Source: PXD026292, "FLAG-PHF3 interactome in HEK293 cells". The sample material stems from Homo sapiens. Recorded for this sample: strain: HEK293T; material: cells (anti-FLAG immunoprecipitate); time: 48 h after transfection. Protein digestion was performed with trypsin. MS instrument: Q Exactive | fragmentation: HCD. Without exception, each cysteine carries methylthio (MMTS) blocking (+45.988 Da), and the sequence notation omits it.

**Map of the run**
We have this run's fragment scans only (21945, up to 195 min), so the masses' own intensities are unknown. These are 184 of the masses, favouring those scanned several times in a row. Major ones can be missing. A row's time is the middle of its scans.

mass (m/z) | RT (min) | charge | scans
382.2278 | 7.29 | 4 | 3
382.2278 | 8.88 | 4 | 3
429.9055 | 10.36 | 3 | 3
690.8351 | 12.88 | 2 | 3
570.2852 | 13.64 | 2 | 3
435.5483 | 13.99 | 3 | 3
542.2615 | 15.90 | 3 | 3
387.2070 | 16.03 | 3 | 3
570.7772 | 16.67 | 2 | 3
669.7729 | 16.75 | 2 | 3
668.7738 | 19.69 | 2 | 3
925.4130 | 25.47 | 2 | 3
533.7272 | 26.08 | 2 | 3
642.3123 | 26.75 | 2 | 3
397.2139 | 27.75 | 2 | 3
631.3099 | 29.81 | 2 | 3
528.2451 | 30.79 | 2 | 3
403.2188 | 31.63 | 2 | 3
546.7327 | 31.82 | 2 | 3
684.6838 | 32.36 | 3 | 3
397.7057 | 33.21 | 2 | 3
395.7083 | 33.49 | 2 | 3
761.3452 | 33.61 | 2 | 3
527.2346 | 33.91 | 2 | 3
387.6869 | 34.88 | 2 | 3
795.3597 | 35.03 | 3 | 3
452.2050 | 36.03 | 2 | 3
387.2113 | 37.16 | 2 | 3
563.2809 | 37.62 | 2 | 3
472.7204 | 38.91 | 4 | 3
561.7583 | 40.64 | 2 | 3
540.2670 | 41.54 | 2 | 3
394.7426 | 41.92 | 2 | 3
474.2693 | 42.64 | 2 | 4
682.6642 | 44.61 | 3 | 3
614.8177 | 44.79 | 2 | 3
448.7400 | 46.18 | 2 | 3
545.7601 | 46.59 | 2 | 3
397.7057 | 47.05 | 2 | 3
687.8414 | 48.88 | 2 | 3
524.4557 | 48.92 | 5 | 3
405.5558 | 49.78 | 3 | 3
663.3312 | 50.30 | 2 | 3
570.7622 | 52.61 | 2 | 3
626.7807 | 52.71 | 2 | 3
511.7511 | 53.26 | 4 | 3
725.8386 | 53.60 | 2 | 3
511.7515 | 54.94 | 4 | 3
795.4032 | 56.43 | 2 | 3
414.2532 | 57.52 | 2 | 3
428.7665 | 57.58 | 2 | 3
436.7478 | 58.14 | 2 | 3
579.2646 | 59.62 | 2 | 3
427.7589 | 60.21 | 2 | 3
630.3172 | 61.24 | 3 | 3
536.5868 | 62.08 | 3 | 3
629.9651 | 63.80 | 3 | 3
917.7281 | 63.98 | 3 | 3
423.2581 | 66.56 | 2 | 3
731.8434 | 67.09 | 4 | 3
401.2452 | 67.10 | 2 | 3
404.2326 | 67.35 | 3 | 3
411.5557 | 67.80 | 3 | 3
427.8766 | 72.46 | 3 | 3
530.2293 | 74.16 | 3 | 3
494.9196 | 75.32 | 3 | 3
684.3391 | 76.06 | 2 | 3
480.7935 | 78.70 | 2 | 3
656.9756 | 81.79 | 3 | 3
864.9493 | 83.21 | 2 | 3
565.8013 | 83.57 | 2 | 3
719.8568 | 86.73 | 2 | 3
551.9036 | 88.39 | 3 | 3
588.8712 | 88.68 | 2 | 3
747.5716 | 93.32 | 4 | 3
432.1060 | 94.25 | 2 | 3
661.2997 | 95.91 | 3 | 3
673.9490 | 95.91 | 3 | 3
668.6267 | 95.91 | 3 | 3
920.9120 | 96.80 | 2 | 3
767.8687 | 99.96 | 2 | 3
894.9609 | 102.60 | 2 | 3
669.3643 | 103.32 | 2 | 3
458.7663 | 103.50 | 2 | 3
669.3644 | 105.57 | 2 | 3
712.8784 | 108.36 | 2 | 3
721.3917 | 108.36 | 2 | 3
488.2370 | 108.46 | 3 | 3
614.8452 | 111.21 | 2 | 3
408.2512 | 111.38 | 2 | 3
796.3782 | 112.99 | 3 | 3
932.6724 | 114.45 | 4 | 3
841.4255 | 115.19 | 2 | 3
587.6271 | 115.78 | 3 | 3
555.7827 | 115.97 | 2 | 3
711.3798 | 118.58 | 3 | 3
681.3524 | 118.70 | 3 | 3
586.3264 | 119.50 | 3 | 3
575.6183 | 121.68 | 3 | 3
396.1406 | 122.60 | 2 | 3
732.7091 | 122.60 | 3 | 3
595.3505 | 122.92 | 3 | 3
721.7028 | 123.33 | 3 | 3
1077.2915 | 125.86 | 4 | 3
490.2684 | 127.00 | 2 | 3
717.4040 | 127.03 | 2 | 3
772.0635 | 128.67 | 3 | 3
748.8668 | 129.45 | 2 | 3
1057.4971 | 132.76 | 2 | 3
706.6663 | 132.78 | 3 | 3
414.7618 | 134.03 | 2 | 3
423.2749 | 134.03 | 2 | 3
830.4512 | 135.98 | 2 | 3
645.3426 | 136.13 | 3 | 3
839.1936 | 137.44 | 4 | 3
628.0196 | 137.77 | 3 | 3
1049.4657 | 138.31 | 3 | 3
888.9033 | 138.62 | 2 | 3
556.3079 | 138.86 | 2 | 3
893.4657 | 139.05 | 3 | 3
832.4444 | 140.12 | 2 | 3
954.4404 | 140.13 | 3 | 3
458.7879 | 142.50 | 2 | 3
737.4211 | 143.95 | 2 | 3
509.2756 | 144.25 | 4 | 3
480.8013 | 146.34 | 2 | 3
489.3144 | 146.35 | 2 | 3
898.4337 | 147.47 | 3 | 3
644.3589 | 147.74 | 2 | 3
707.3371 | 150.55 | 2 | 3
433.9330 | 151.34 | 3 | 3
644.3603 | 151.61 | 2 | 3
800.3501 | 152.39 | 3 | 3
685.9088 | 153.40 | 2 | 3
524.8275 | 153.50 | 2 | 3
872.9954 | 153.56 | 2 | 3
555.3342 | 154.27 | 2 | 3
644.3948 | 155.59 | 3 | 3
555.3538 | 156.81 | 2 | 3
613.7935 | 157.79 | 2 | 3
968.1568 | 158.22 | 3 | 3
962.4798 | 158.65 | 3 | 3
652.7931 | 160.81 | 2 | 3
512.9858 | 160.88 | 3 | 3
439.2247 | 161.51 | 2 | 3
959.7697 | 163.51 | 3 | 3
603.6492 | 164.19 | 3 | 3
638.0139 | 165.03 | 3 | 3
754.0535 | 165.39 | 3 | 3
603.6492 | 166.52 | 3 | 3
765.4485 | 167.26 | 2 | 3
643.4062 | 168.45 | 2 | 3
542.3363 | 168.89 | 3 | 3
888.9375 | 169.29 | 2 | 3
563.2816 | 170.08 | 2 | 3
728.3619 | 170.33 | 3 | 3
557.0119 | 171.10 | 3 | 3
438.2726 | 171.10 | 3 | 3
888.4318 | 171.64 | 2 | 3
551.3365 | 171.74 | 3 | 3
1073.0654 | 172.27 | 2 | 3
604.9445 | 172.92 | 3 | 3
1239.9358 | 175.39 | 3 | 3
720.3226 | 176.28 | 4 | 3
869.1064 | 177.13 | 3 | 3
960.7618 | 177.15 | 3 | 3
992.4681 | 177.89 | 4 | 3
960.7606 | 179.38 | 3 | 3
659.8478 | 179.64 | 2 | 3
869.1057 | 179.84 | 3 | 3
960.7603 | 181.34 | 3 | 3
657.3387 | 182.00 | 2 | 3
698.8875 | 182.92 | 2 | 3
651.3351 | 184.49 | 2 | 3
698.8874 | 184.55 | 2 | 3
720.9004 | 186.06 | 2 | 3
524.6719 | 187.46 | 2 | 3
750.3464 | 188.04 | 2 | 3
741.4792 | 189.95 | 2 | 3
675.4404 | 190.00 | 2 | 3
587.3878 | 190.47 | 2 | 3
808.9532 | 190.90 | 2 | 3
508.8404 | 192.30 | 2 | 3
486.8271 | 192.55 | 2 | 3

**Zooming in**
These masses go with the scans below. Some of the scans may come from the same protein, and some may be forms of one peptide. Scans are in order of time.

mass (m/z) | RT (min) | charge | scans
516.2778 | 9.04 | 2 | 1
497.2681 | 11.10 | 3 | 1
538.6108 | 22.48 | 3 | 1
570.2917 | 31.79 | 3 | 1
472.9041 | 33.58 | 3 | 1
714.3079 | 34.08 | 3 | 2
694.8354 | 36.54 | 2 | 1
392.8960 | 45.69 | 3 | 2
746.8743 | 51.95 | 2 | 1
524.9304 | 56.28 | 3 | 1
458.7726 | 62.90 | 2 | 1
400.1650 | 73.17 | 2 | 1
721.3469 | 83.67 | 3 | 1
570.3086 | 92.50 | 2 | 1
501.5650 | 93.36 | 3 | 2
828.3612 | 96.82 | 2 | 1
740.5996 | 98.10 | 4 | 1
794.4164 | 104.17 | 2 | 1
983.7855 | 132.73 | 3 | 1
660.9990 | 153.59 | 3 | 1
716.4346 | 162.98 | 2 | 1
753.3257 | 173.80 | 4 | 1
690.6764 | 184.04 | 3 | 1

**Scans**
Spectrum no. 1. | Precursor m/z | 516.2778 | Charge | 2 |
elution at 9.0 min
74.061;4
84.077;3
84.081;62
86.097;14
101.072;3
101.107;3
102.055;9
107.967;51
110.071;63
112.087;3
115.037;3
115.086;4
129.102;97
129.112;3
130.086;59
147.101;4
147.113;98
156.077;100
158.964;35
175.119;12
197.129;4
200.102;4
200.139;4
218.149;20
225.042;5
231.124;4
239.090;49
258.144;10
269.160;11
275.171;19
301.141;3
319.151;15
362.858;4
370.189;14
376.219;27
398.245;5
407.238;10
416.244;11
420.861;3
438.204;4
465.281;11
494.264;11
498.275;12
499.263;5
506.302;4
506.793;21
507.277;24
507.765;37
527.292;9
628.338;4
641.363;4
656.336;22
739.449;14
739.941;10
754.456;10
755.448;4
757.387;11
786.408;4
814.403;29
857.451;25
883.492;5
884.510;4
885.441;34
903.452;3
What each peak is: 147.113 (y1) | 218.149 (y2) | 275.171 (y3) | 376.219 (y4) | 527.292 (b4) | 656.336 (b5) | 757.387 (b6) | 814.403 (b7) | 885.441 (b8) | 129.102 (y1-H2O) | 130.086 (y1-NH3) | 200.139 (y2-H2O) | 258.144 (y3-NH3) | 370.189 (b6-H2O^2) | 129.112 (a1) | 628.338 (a5) | 786.408 (a7) | 857.451 (a8) | 507.277 (precursor-H2O^2) | 507.765 (precursor-NH3^2) | 74.061 (imm. T) | 84.081 (imm. K-NH3) | 86.097 (imm. L/I) | 101.072 (imm. Q) | 101.107 (imm. K) | 102.055 (imm. E) | 112.087 (imm. R-NH3)
Best hit: RLQEETGAK 99%
From: KH domain-containing, RNA-binding, signal transduction-associated protein 1 (KHDRBS1, Q07666) (or a close relative)

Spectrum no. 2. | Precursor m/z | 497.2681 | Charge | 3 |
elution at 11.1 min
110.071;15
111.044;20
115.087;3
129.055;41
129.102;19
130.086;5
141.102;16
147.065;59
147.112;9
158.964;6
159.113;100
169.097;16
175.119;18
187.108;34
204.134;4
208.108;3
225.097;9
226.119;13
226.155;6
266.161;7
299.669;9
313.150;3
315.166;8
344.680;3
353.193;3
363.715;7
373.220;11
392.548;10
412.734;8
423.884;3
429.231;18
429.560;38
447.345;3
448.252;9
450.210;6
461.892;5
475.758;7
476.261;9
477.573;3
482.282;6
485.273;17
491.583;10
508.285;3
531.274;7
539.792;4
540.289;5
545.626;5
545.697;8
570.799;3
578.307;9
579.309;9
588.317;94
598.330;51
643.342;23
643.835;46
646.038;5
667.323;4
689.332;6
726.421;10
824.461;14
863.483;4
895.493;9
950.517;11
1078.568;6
What each peak is: 175.119 (y1) | 373.220 (y3) | 598.330 (y5) | 299.669 (y5^2) | 726.421 (y6) | 363.715 (y6^2) | 863.483 (y7) | 950.517 (y8) | 475.758 (y8^2) | 1078.568 (y9) | 539.792 (y9^2) | 588.317 (y10^2) | 392.548 (y10^3) | 187.108 (b2) | 315.166 (b3) | 531.274 (y9-NH3^2) | 579.309 (y10-H2O^2) | 643.342 (y11-H2O^2) | 643.835 (y11-NH3^2) | 169.097 (b2-H2O) | 159.113 (a2) | 225.097 (internal SH) | 226.119 (internal QP) | 226.155 (internal KP) | 266.161 (internal HK) | 313.150 (internal PQS) | 353.193 (internal SHK) | 450.210 (internal PQSH) | 578.307 (internal PQSHK) | 110.071 (imm. H)
Best hit: SVQPQSHKPQPTR 99%
From: La-related protein 1 (LARP1, Q6PKG0)

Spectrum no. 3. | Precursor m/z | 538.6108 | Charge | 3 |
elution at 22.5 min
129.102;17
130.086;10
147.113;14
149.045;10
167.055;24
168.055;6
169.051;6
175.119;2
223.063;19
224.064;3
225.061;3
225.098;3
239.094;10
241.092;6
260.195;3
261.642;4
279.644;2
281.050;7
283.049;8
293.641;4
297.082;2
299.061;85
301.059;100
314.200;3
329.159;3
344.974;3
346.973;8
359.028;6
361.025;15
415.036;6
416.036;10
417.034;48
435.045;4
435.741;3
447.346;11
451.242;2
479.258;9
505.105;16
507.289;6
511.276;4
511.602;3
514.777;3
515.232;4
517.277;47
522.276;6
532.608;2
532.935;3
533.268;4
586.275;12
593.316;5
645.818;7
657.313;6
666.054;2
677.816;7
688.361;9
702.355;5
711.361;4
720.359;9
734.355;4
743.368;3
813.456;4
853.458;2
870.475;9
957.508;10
What each peak is: 147.113 (y1) | 260.195 (y2) | 314.200 (y5^2) | 813.456 (y7) | 870.475 (y8) | 435.741 (y8^2) | 957.508 (y9) | 479.258 (y9^2) | 514.777 (y10^2) | 586.275 (b6) | 293.641 (b6^2) | 657.313 (b7) | 329.159 (b7^2) | 677.816 (b14^2) | 734.355 (b15^2) | 129.102 (y1-H2O) | 130.086 (y1-NH3) | 853.458 (y8-NH3) | 720.359 (y15-H2O^2) | 451.242 (b5-CH4SO) | 522.276 (b6-CH4SO) | 593.316 (b7-CH4SO) | 517.277 (precursor-CH4SO^3) | 532.608 (precursor-H2O^3) | 532.935 (precursor-NH3^3) | 533.268 (precursor-NH3^3 isotope)
Best hit: RM[Oxidation]GPGAASGGERPNLK 99%
From: Ras-related protein Rab-1B (RAB1B, Q9H0U4)

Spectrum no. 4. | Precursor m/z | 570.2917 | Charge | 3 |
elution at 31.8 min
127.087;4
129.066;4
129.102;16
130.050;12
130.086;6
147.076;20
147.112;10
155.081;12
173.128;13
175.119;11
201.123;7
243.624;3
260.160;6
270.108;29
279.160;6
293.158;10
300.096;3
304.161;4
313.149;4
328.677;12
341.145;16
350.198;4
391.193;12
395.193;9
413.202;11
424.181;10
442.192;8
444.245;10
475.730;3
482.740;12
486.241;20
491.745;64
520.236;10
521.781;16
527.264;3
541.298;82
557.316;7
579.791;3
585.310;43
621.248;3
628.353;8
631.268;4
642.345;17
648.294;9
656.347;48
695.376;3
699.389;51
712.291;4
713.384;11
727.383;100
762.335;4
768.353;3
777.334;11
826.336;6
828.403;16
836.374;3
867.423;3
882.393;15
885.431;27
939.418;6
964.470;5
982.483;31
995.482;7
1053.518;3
What each peak is: 147.112 (y1) | 444.245 (y4) | 541.298 (y5) | 642.345 (y6) | 713.384 (y7) | 828.403 (y8) | 885.431 (y9) | 982.483 (y10) | 491.745 (y10^2) | 1053.518 (y11) | 527.264 (y11^2) | 486.241 (b4) | 243.624 (b4^2) | 585.310 (b5) | 293.158 (b5^2) | 656.347 (b6) | 328.677 (b6^2) | 727.383 (b7) | 129.102 (y1-H2O) | 130.086 (y1-NH3) | 695.376 (y7-H2O) | 867.423 (y9-H2O) | 964.470 (y10-H2O) | 482.740 (y10-H2O^2) | 557.316 (a5) | 628.353 (a6) | 699.389 (a7) | 127.087 (internal PG-CO) | 155.081 (internal PG) | 270.108 (internal PGD) | 341.145 (internal APGD) | 395.193 (internal PPAE) | 442.192 (internal PGDAT)
Best hit: RQSNVAAPGDATPPAEK 99%
From: Serine/threonine-protein phosphatase 1 regulatory subunit 10 (PPP1R10, Q96QC0)

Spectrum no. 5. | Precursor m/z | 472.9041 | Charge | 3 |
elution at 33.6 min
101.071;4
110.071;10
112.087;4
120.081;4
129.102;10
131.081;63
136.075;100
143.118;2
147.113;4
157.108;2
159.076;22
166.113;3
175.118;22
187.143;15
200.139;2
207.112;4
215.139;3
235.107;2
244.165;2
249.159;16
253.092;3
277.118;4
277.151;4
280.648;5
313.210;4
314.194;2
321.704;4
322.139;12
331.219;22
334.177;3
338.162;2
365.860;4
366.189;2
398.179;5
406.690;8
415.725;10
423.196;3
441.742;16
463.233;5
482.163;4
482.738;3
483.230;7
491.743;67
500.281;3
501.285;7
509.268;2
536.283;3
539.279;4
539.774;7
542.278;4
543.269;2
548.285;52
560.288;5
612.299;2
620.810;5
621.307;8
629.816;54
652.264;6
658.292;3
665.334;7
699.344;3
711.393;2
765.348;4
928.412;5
What each peak is: 175.118 (y1) | 331.219 (y2) | 166.113 (y2^2) | 560.288 (y4) | 280.648 (y4^2) | 338.162 (y5^2) | 406.690 (y6^2) | 463.233 (y7^2) | 491.743 (y8^2) | 548.285 (y9^2) | 365.860 (y9^3) | 629.816 (y10^2) | 665.334 (y11^2) | 159.076 (b2) | 322.139 (b3) | 157.108 (y1-H2O) | 313.210 (y2-H2O) | 314.194 (y2-NH3) | 542.278 (y4-H2O) | 658.292 (y5-NH3) | 398.179 (y6-NH3^2) | 482.738 (y8-H2O^2) | 483.230 (y8-NH3^2) | 539.279 (y9-H2O^2) | 539.774 (y9-NH3^2) | 620.810 (y10-H2O^2) | 621.307 (y10-NH3^2) | 131.081 (a2) | 207.112 (internal AY-CO) | 235.107 (internal AY) | 249.159 (internal YL-CO) | 253.092 (internal HD) | 277.151 (internal YL) | 334.177 (internal YLG) | 423.196 (internal GLHD) | 482.163 (internal HDND) | 110.071 (imm. H) | 112.087 (imm. R-NH3) | 136.075 (imm. Y)
Best hit: SAYLGLHDNDRR 99%
From: Putative RNA-binding protein Luc7-like 2 (LUC7L2, Q9Y383) (or a close relative)

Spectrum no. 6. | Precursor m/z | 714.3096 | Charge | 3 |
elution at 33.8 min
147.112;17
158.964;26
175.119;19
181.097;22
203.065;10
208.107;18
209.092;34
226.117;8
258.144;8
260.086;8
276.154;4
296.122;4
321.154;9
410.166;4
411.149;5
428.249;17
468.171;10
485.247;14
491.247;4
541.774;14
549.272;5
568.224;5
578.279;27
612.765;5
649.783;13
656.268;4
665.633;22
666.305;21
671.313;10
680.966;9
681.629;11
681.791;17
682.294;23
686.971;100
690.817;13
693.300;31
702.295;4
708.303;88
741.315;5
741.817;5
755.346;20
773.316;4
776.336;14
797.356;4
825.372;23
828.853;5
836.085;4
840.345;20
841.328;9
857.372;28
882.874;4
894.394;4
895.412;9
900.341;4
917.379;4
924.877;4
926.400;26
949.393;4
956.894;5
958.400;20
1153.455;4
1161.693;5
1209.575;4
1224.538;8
What each peak is: 147.112 (y1) | 276.154 (y2) | 491.247 (y4) | 578.279 (y5) | 693.300 (y6) | 840.345 (y7) | 1224.538 (y11) | 612.765 (y11^2) | 690.817 (y12^2) | 755.346 (y13^2) | 828.853 (y14^2) | 857.372 (y15^2) | 958.400 (y17^2) | 226.117 (b2) | 917.379 (b8) | 258.144 (y2-H2O) | 776.336 (y7-CH4SO) | 825.372 (y15-CH4SO^2) | 926.400 (y17-CH4SO^2) | 949.393 (y17-H2O^2) | 208.107 (b2-H2O) | 209.092 (b2-NH3) | 296.122 (b3-NH3) | 410.166 (b4-H2O) | 411.149 (b4-NH3) | 468.171 (b5-NH3) | 900.341 (b8-NH3) | 773.316 (b14-H2O^2) | 924.877 (b17-NH3^2) | 708.303 (precursor-H2O^3) | 203.065 (internal SD) | 260.086 (internal SDG)
Best hit: QPSDGM[Oxidation]ERPSSLM[Oxidation]DSSQEK 99%
From: Regulation of nuclear pre-mRNA domain-containing protein 2 (RPRD2, Q5VT52)

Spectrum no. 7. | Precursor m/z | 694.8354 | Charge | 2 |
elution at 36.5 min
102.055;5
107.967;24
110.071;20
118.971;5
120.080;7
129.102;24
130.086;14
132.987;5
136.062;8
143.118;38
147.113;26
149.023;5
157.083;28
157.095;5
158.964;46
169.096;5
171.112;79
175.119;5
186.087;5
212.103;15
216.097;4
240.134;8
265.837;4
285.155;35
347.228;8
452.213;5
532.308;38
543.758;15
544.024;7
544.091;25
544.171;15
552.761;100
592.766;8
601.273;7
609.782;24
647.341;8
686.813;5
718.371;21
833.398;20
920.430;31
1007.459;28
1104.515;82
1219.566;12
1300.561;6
What each peak is: 147.113 (y1) | 347.228 (y3) | 532.308 (y5) | 647.341 (y6) | 718.371 (y7) | 833.398 (y8) | 920.430 (y9) | 1007.459 (y10) | 1104.515 (y11) | 552.761 (y11^2) | 609.782 (y12^2) | 171.112 (b2) | 285.155 (b3) | 129.102 (y1-H2O) | 130.086 (y1-NH3) | 543.758 (y11-H2O^2) | 601.273 (y12-NH3^2) | 452.213 (b5-NH3) | 143.118 (a2) | 186.087 (internal AN) | 212.103 (internal NP) | 216.097 (internal QS)
Best hit: VANPSSDADGQSLK 99%
From: MAX gene-associated protein (MGA, Q8IWI9)

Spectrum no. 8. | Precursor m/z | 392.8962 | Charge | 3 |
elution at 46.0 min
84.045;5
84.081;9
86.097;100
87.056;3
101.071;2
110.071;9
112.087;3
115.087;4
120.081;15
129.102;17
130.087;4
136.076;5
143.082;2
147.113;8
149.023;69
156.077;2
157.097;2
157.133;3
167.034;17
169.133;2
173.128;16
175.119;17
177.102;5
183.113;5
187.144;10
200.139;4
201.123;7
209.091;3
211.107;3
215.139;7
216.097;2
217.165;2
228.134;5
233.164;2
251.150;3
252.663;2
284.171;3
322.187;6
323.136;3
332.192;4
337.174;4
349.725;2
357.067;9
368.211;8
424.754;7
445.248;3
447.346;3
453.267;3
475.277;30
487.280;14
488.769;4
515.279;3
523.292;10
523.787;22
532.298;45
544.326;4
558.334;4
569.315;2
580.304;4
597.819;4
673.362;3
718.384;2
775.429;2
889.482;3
What each peak is: nothing assigned
Best hit: not identified

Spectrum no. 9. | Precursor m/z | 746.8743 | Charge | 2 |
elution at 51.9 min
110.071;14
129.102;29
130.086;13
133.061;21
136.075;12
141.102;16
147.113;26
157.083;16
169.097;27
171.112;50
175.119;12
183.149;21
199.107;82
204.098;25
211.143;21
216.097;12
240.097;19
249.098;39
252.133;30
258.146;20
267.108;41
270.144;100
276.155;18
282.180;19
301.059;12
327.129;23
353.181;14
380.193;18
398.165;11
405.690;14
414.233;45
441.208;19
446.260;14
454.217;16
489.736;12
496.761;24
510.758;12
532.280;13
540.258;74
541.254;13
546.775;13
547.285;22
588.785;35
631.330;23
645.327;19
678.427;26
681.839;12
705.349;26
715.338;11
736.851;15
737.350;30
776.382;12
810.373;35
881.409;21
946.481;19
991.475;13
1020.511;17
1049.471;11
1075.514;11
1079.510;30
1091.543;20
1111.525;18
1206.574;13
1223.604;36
What each peak is: 133.061 (y1) | 204.098 (y2) | 414.233 (y4) | 1223.604 (y12) | 199.107 (b2) | 270.144 (b3) | 1079.510 (b11) | 540.258 (b11^2) | 588.785 (b12^2) | 645.327 (b13^2) | 1206.574 (y12-NH3) | 252.133 (b3-H2O) | 171.112 (a2) | 282.180 (internal PLA) | 110.071 (imm. H)
Best hit: TPAPATTTSHNPLAN 70%
From: Regulation of nuclear pre-mRNA domain-containing protein 2 (RPRD2, Q5VT52), if the peptide is right

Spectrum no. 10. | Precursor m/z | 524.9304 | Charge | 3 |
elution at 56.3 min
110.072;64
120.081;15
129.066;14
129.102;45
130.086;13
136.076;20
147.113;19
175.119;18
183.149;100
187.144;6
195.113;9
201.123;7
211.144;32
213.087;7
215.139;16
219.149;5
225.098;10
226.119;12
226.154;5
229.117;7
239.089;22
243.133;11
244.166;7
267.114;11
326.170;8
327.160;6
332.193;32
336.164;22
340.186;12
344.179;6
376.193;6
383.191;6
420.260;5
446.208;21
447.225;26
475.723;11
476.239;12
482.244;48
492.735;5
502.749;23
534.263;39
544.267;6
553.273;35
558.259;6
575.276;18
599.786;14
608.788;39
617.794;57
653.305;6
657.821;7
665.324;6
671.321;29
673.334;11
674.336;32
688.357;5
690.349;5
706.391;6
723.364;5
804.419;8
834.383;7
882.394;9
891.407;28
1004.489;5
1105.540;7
What each peak is: 175.119 (y1) | 376.193 (y3) | 534.263 (y5) | 671.321 (y6) | 336.164 (y6^2) | 834.383 (y7) | 891.407 (y8) | 446.208 (y8^2) | 1004.489 (y9) | 502.749 (y9^2) | 1105.540 (y10) | 553.273 (y10^2) | 617.794 (y11^2) | 674.336 (y12^2) | 482.244 (y13^3) | 129.066 (b2) | 226.119 (b3) | 653.305 (y6-H2O) | 327.160 (y6-H2O^2) | 544.267 (y10-H2O^2) | 608.788 (y11-H2O^2) | 665.324 (y12-H2O^2) | 183.149 (internal PI-CO) | 187.144 (internal TL-CO) | 211.144 (internal PI) | 215.139 (internal TL) | 225.098 (internal HS) | 243.133 (internal IE) | 326.170 (internal IET-H2O) | 340.186 (internal PIE) | 344.179 (internal IET) | 110.072 (imm. H) | 136.076 (imm. Y)
Best hit: GAPIETLGYHSASNR 99%
From: Regulation of nuclear pre-mRNA domain-containing protein 2 (RPRD2, Q5VT52)

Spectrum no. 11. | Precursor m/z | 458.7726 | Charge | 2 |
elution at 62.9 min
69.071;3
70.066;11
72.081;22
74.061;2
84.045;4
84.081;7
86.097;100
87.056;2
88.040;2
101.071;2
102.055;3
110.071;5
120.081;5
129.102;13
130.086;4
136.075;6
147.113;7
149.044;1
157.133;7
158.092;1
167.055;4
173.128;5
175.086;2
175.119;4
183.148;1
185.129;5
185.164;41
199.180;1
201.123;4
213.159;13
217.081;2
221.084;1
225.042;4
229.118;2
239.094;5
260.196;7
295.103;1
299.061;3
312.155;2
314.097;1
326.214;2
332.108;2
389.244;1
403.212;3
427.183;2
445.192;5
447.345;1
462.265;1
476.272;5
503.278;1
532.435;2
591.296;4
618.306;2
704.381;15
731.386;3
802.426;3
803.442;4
What each peak is: 147.113 (y1) | 260.196 (y2) | 389.244 (y3) | 476.272 (y4) | 591.296 (y5) | 704.381 (y6) | 803.442 (y7) | 213.159 (b2) | 129.102 (y1-H2O) | 130.086 (y1-NH3) | 185.164 (a2) | 201.123 (internal ID-CO) | 217.081 (internal SE) | 229.118 (internal ID) | 314.097 (internal DSE-H2O) | 332.108 (internal DSE) | 445.192 (internal IDSE) | 72.081 (imm. V) | 84.045 (imm. E-H2O) | 84.081 (imm. K-NH3) | 86.097 (imm. L/I) | 88.040 (imm. D) | 102.055 (imm. E)
Best hit: IVIDSEIK 99%
From: MAX gene-associated protein (MGA, Q8IWI9)

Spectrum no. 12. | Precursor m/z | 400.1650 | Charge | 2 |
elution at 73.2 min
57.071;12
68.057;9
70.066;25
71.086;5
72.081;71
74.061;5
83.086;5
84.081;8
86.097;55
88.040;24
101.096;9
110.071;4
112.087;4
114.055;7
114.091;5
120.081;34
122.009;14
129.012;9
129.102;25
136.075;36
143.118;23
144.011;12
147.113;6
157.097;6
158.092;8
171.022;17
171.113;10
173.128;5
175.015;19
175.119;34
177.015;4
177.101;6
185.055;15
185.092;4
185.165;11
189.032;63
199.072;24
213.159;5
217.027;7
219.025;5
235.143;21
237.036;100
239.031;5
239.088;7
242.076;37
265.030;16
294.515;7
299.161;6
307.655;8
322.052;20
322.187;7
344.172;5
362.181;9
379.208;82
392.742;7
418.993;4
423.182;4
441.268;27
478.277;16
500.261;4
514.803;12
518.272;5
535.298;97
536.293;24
What each peak is: 175.119 (y1) | 322.187 (y2) | 379.208 (y3) | 478.277 (y4) | 535.298 (y5) | 265.030 (b2) | 322.052 (b3) | 158.092 (y1-NH3) | 362.181 (y3-NH3) | 518.272 (y5-NH3) | 88.040 (a1) | 237.036 (a2) | 129.102 (internal GV-CO) | 157.097 (internal GV) | 72.081 (imm. V) | 112.087 (imm. R-NH3) | 120.081 (imm. F)
Best hit: DCGVGFR 99%
From: Midkine (MDK, P21741)

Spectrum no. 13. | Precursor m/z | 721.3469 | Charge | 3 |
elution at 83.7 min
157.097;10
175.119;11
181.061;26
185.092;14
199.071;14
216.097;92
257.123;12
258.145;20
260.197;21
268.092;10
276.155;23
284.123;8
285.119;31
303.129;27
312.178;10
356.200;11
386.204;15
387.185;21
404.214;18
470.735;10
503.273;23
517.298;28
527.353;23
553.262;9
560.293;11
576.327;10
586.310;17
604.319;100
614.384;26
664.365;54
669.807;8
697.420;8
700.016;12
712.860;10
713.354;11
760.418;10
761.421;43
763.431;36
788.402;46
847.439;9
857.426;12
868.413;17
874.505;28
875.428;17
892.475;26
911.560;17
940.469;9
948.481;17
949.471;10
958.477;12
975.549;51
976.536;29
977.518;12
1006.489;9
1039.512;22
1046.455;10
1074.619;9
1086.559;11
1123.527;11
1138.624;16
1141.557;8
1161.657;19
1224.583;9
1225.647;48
What each peak is: 276.155 (y2) | 404.214 (y3) | 517.298 (y4) | 664.365 (y5) | 763.431 (y6) | 892.475 (y7) | 1039.512 (y8) | 356.200 (b3) | 503.273 (b4) | 604.319 (b5) | 788.402 (b7) | 875.428 (b8) | 1123.527 (b10) | 258.145 (y2-H2O) | 386.204 (y3-H2O) | 387.185 (y3-NH3) | 586.310 (b5-H2O) | 857.426 (b8-H2O) | 958.477 (b9-H2O) | 553.262 (b10-H2O^2) | 576.327 (a5) | 847.439 (a8) | 700.016 (precursor-CH4SO^3)
Best hit: RQAFTPSSTM[Oxidation]M[Oxidation]EVFLQEK 99%
From: Ubiquitin-associated protein 2-like (UBAP2L, Q14157)

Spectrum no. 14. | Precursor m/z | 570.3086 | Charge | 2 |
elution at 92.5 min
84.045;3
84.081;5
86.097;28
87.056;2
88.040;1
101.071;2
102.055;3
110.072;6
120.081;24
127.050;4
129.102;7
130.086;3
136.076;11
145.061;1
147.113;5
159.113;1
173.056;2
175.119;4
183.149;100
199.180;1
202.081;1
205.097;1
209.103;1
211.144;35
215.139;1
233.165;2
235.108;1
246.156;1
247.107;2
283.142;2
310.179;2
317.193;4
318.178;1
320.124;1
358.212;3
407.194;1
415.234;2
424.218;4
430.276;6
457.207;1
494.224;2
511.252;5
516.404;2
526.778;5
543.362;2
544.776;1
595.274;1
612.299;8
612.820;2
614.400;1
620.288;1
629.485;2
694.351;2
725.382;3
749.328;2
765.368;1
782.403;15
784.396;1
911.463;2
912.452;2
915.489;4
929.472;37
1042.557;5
What each peak is: 147.113 (y1) | 310.179 (y2) | 424.218 (y3) | 511.252 (y4) | 612.299 (y5) | 725.382 (y6) | 782.403 (y7) | 929.472 (y8) | 1042.557 (y9) | 211.144 (b2) | 358.212 (b3) | 415.234 (b4) | 129.102 (y1-H2O) | 130.086 (y1-NH3) | 407.194 (y3-NH3) | 494.224 (y4-NH3) | 595.274 (y5-NH3) | 911.463 (y8-H2O) | 912.452 (y8-NH3) | 183.149 (a2) | 202.081 (internal SN) | 205.097 (internal FG) | 215.139 (internal LT) | 318.178 (internal IFG) | 84.081 (imm. K-NH3) | 86.097 (imm. L/I) | 87.056 (imm. N) | 120.081 (imm. F) | 136.076 (imm. Y)
Best hit: PIFGLTSNYK 99%
From: Protein IWS1 homolog (IWS1, Q96ST2)

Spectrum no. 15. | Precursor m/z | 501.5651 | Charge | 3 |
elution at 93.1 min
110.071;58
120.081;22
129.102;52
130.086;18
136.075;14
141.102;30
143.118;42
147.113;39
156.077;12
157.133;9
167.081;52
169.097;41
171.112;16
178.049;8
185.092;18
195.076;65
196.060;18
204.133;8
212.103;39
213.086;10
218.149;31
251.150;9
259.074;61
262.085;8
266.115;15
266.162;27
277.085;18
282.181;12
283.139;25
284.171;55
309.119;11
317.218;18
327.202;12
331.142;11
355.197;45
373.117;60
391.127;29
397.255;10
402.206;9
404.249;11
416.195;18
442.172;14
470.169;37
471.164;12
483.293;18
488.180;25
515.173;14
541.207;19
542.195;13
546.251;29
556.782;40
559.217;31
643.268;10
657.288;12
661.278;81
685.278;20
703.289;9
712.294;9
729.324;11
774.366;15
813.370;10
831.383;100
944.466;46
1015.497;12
What each peak is: 147.113 (y1) | 284.171 (y2) | 397.255 (y3) | 546.251 (y4) | 661.278 (y5) | 331.142 (y5^2) | 774.366 (y6) | 831.383 (y7) | 416.195 (y7^2) | 944.466 (y8) | 1015.497 (y9) | 556.782 (y10^2) | 277.085 (b2) | 391.127 (b3) | 488.180 (b4) | 559.217 (b5) | 729.324 (b7) | 129.102 (y1-H2O) | 130.086 (y1-NH3) | 266.162 (y2-H2O) | 643.268 (y5-H2O) | 813.370 (y7-H2O) | 213.086 (b2-CH4SO) | 259.074 (b2-H2O) | 373.117 (b3-H2O) | 470.169 (b4-H2O) | 541.207 (b5-H2O) | 542.195 (b5-NH3) | 712.294 (b7-NH3) | 141.102 (internal PA-CO) | 143.118 (internal LG-CO) | 169.097 (internal PA) | 171.112 (internal LG) | 212.103 (internal NP) | 251.150 (internal LH) | 262.085 (internal M[Oxidation]N) | 282.181 (internal PAL) | 283.139 (internal NPA) | 515.173 (internal DCLH) | 110.071 (imm. H)
Best hit: EM[Oxidation]NPALGIDCLHK 99%
From: T-complex protein 1 subunit epsilon (CCT5, P48643)

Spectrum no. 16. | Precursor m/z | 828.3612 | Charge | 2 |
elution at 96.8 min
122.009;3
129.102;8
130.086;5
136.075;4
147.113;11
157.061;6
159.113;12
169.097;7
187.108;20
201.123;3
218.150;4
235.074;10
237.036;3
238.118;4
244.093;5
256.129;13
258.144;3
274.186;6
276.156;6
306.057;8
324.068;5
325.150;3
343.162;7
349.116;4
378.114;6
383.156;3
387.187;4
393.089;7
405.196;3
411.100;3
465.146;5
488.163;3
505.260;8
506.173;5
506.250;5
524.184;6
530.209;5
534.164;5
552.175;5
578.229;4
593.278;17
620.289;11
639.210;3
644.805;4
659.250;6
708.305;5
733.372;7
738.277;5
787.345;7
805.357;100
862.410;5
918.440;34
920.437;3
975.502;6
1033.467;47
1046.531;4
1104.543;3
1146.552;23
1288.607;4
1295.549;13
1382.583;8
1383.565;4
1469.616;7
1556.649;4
What each peak is: 147.113 (y1) | 276.156 (y2) | 405.196 (y3) | 506.250 (y4) | 593.278 (y5) | 708.305 (y6) | 805.357 (y7) | 918.440 (y8) | 1033.467 (y9) | 1146.552 (y10) | 1295.549 (y11) | 1382.583 (y12) | 1469.616 (y13) | 1556.649 (y14) | 187.108 (b2) | 738.277 (b7) | 129.102 (y1-H2O) | 130.086 (y1-NH3) | 258.144 (y2-H2O) | 387.187 (y3-H2O) | 787.345 (y7-H2O) | 169.097 (b2-H2O) | 256.129 (b3-H2O) | 343.162 (b4-H2O) | 159.113 (a2) | 237.036 (internal SC) | 306.057 (internal SSC-H2O) | 324.068 (internal SSC) | 378.114 (internal CLD) | 411.100 (internal SSSC) | 465.146 (internal SCLD) | 530.209 (internal PDSTE) | 659.250 (internal PDSTEE)
Best hit: VSSSCLDLPDSTEEK 99%
From: Regulation of nuclear pre-mRNA domain-containing protein 2 (RPRD2, Q5VT52)

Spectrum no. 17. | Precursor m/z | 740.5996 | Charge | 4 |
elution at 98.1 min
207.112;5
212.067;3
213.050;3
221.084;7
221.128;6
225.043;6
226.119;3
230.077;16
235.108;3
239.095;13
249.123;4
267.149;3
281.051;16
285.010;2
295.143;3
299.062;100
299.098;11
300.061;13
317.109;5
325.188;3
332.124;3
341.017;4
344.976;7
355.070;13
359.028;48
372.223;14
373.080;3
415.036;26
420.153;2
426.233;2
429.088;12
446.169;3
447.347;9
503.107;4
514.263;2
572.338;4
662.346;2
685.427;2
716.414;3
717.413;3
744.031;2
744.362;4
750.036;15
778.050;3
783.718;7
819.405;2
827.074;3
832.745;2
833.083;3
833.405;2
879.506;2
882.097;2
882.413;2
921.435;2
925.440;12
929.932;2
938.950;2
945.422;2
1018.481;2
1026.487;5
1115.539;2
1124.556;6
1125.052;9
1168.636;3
What each peak is: 372.223 (y3) | 572.338 (y5) | 685.427 (y6) | 879.506 (y8) | 1168.636 (y11) | 1124.556 (y21^2) | 750.036 (y21^3) | 783.718 (y22^3) | 832.745 (y23^3) | 230.077 (b2) | 317.109 (b3) | 1115.539 (y21-H2O^2) | 212.067 (b2-H2O) | 213.050 (b2-NH3) | 299.098 (b3-H2O) | 446.169 (b4-H2O) | 833.083 (y23^3 isotope) | 1125.052 (y21^2 isotope)
Best hit: NDSFFTPDSNHNSLSQSTTGHLSLPQK 90%
From: Regulation of nuclear pre-mRNA domain-containing protein 2 (RPRD2, Q5VT52)

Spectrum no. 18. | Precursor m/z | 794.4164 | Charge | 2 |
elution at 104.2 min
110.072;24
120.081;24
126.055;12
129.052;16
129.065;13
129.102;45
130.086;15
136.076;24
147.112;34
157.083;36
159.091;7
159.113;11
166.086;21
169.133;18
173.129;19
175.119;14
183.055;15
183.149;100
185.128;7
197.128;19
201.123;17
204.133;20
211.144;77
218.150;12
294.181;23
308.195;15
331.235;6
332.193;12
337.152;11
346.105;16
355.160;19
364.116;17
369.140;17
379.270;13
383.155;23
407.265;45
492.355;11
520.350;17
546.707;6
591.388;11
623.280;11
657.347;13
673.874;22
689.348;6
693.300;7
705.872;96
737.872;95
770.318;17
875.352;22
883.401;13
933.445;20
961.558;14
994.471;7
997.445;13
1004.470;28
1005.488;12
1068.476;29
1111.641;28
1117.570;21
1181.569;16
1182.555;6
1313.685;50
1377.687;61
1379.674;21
What each peak is: 147.112 (y1) | 204.133 (y2) | 332.193 (y4) | 623.280 (y7) | 770.318 (y8) | 883.401 (y9) | 997.445 (y10) | 1068.476 (y11) | 1181.569 (y12) | 1377.687 (y14) | 689.348 (y14^2) | 737.872 (y15^2) | 211.144 (b2) | 308.195 (b3) | 407.265 (b4) | 520.350 (b5) | 591.388 (b6) | 129.102 (y1-H2O) | 130.086 (y1-NH3) | 933.445 (y10-CH4SO) | 1117.570 (y12-CH4SO) | 1313.685 (y14-CH4SO) | 657.347 (y14-CH4SO^2) | 705.872 (y15-CH4SO^2) | 183.149 (a2) | 379.270 (a4) | 492.355 (a5) | 129.065 (internal GA) | 169.133 (internal PV-CO) | 185.128 (internal LA) | 197.128 (internal PV) | 294.181 (internal PPV)
Best hit: LPPVLANLM[Oxidation]GSM[Oxidation]GAGK 99%
From: Serine/threonine-protein phosphatase 1 regulatory subunit 10 (PPP1R10, Q96QC0)

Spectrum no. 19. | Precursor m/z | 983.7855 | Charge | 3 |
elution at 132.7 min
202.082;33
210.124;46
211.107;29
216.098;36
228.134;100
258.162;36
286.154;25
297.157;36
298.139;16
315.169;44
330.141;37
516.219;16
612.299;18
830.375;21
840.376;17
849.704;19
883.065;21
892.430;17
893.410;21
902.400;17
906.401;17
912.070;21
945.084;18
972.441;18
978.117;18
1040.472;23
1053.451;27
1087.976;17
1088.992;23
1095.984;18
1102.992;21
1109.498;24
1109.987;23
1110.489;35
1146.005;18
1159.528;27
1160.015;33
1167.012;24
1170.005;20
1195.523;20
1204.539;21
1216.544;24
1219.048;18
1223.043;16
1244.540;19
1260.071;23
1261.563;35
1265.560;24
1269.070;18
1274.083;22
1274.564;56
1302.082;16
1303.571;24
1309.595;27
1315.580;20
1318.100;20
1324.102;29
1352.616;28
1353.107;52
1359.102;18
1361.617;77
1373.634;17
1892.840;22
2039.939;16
What each peak is: nothing assigned
Best hit: unidentified

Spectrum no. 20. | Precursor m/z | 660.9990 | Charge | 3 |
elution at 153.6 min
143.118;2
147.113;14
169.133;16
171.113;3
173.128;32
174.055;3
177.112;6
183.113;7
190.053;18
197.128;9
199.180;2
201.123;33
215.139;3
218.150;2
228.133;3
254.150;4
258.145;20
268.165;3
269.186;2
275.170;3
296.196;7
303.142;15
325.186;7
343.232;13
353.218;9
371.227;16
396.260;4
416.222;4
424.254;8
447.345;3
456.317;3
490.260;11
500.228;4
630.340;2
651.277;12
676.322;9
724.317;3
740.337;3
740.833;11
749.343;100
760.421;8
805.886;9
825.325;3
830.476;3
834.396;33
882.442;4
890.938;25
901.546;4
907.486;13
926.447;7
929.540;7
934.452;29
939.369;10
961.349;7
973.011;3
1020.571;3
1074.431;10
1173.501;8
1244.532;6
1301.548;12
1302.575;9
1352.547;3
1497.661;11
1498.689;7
What each peak is: nothing assigned
Best hit: unassigned

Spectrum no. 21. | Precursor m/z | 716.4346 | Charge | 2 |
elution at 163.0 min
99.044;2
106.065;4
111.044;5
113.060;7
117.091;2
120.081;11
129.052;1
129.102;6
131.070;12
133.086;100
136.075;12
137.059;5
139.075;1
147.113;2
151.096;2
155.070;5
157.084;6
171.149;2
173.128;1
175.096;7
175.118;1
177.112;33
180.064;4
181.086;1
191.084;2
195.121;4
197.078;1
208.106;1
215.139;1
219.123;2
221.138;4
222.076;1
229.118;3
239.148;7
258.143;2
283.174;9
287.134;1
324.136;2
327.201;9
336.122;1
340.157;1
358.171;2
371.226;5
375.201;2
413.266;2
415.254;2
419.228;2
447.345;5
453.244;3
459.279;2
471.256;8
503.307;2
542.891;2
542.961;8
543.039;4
What each peak is: nothing assigned
Best hit: unknown

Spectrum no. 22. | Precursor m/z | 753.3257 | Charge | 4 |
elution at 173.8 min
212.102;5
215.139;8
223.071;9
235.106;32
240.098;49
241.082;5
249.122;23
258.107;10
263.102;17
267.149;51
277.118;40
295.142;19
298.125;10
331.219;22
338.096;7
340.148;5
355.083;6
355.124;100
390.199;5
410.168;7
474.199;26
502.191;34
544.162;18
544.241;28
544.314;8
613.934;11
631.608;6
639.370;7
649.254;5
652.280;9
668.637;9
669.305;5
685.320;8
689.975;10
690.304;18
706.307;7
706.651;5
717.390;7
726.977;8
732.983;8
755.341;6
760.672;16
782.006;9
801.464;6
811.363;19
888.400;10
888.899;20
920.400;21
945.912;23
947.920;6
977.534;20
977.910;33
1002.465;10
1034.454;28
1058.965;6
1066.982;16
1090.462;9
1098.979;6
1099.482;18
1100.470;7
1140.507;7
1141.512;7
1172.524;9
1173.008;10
What each peak is: 331.219 (y2) | 298.125 (y4^2) | 685.320 (y11^2) | 811.363 (y13^2) | 920.400 (y15^2) | 613.934 (y15^3) | 977.910 (y16^2) | 652.280 (y16^3) | 1034.454 (y17^2) | 689.975 (y17^3) | 1098.979 (y18^2) | 732.983 (y18^3) | 1172.524 (y19^2) | 782.006 (y19^3) | 258.107 (b2) | 1058.965 (b17^2) | 888.400 (y15-CH4SO^2) | 945.912 (y16-CH4SO^2) | 1066.982 (y18-CH4SO^2) | 1090.462 (y18-NH3^2) | 1140.507 (y19-CH4SO^2) | 240.098 (b2-H2O) | 241.082 (b2-NH3) | 355.124 (b3-H2O) | 502.191 (b4-H2O) | 649.254 (b5-H2O) | 235.106 (internal SF) | 249.122 (internal FE-CO) | 263.102 (internal DF) | 267.149 (internal FF-CO) | 277.118 (internal FE) | 295.142 (internal FF) | 390.199 (internal FEL) | 410.168 (internal DFF) | 690.304 (y17^3 isotope) | 888.899 (y15-CH4SO^2 isotope)
Best hit: EQDFFFELDAM[Oxidation]DHLQSFIADCDRR 90%
From: Putative RNA-binding protein Luc7-like 2 (LUC7L2, Q9Y383)

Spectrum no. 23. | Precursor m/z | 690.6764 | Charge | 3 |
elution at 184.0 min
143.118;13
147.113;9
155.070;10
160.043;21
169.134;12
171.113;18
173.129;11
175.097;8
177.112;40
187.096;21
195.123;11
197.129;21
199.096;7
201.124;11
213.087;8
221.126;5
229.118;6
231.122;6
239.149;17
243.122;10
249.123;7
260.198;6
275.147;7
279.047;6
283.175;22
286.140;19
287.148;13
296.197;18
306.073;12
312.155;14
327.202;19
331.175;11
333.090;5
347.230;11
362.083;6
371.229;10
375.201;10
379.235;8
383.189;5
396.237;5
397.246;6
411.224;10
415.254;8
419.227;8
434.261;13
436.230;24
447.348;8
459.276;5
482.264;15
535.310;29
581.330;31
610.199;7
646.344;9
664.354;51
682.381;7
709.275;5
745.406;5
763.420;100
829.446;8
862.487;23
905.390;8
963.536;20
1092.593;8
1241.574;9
What each peak is: 147.113 (y1) | 260.198 (y2) | 347.230 (y3) | 434.261 (y4) | 535.310 (y5) | 664.354 (y6) | 763.420 (y7) | 862.487 (y8) | 963.536 (y9) | 1241.574 (y11) | 171.113 (b2) | 286.140 (b3) | 383.189 (b4) | 482.264 (b5) | 581.330 (b6) | 682.381 (b7) | 829.446 (b8) | 646.344 (y6-H2O) | 745.406 (y7-H2O) | 143.118 (a2) | 169.134 (internal PV-CO) | 173.129 (internal VT-CO) | 197.129 (internal PV) | 201.124 (internal VT) | 213.087 (internal DP) | 229.118 (internal VE) | 249.123 (internal TF) | 279.047 (internal CE) | 296.197 (internal PVV) | 312.155 (internal DPV) | 397.246 (internal PVVT) | 411.224 (internal DPVV)
Best hit: VADPVVTFCETVVETSSLK 99%
From: 116 kDa U5 small nuclear ribonucleoprotein component (EFTUD2, Q15029)

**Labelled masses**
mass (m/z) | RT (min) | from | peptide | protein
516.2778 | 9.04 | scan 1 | RLQEETGAK | KHDRBS1 (or a close relative)
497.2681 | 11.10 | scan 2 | SVQPQSHKPQPTR | LARP1
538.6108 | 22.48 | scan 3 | RM[Oxidation]GPGAASGGERPNLK | RAB1B
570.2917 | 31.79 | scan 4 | RQSNVAAPGDATPPAEK | PPP1R10
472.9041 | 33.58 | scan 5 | SAYLGLHDNDRR | LUC7L2 (or a close relative)
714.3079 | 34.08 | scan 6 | QPSDGM[Oxidation]ERPSSLM[Oxidation]DSSQEK | RPRD2
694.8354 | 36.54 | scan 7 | VANPSSDADGQSLK | MGA
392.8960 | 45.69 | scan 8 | unassigned | -
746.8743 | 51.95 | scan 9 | TPAPATTTSHNPLAN (uncertain) | RPRD2, if the peptide is right
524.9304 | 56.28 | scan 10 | GAPIETLGYHSASNR | RPRD2
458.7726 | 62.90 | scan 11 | IVIDSEIK | MGA
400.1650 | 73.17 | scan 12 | DCGVGFR | MDK
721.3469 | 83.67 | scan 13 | RQAFTPSSTM[Oxidation]M[Oxidation]EVFLQEK | UBAP2L
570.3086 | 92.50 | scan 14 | PIFGLTSNYK | IWS1
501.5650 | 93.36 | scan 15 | EM[Oxidation]NPALGIDCLHK | CCT5
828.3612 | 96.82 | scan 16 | VSSSCLDLPDSTEEK | RPRD2
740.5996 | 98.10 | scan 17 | NDSFFTPDSNHNSLSQSTTGHLSLPQK | RPRD2
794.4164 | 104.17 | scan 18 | LPPVLANLM[Oxidation]GSM[Oxidation]GAGK | PPP1R10
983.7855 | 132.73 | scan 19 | unassigned | -
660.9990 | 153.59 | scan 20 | unassigned | -
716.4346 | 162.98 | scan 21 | unassigned | -
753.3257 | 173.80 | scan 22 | EQDFFFELDAM[Oxidation]DHLQSFIADCDRR | LUC7L2
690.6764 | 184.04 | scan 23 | VADPVVTFCETVVETSSLK | EFTUD2

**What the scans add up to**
- Scans 4 and 18: 2 peptides of Serine/threonine-protein phosphatase 1 regulatory subunit 10 (PPP1R10, Q96QC0). These scans cover residues 245-261 and 554-569 of its 940 residues.
- Scans 5 and 22: 2 peptides of Putative RNA-binding protein Luc7-like 2 (LUC7L2, Q9Y383). These scans cover residues 77-100 and 194-205 of its 392 residues. 1 of the peptides could also come from a close relative.
- Scans 6, 10, 16 and 17: 4 peptides of Regulation of nuclear pre-mRNA domain-containing protein 2 (RPRD2, Q5VT52). These scans cover residues 802-820, 934-960 and 1067-1096 of its 1461 residues. Scan 9 may belong here too.
- Scans 7 and 11: 2 peptides of MAX gene-associated protein (MGA, Q8IWI9). These scans cover residues 2928-2935 and 2996-3009 of its 3065 residues.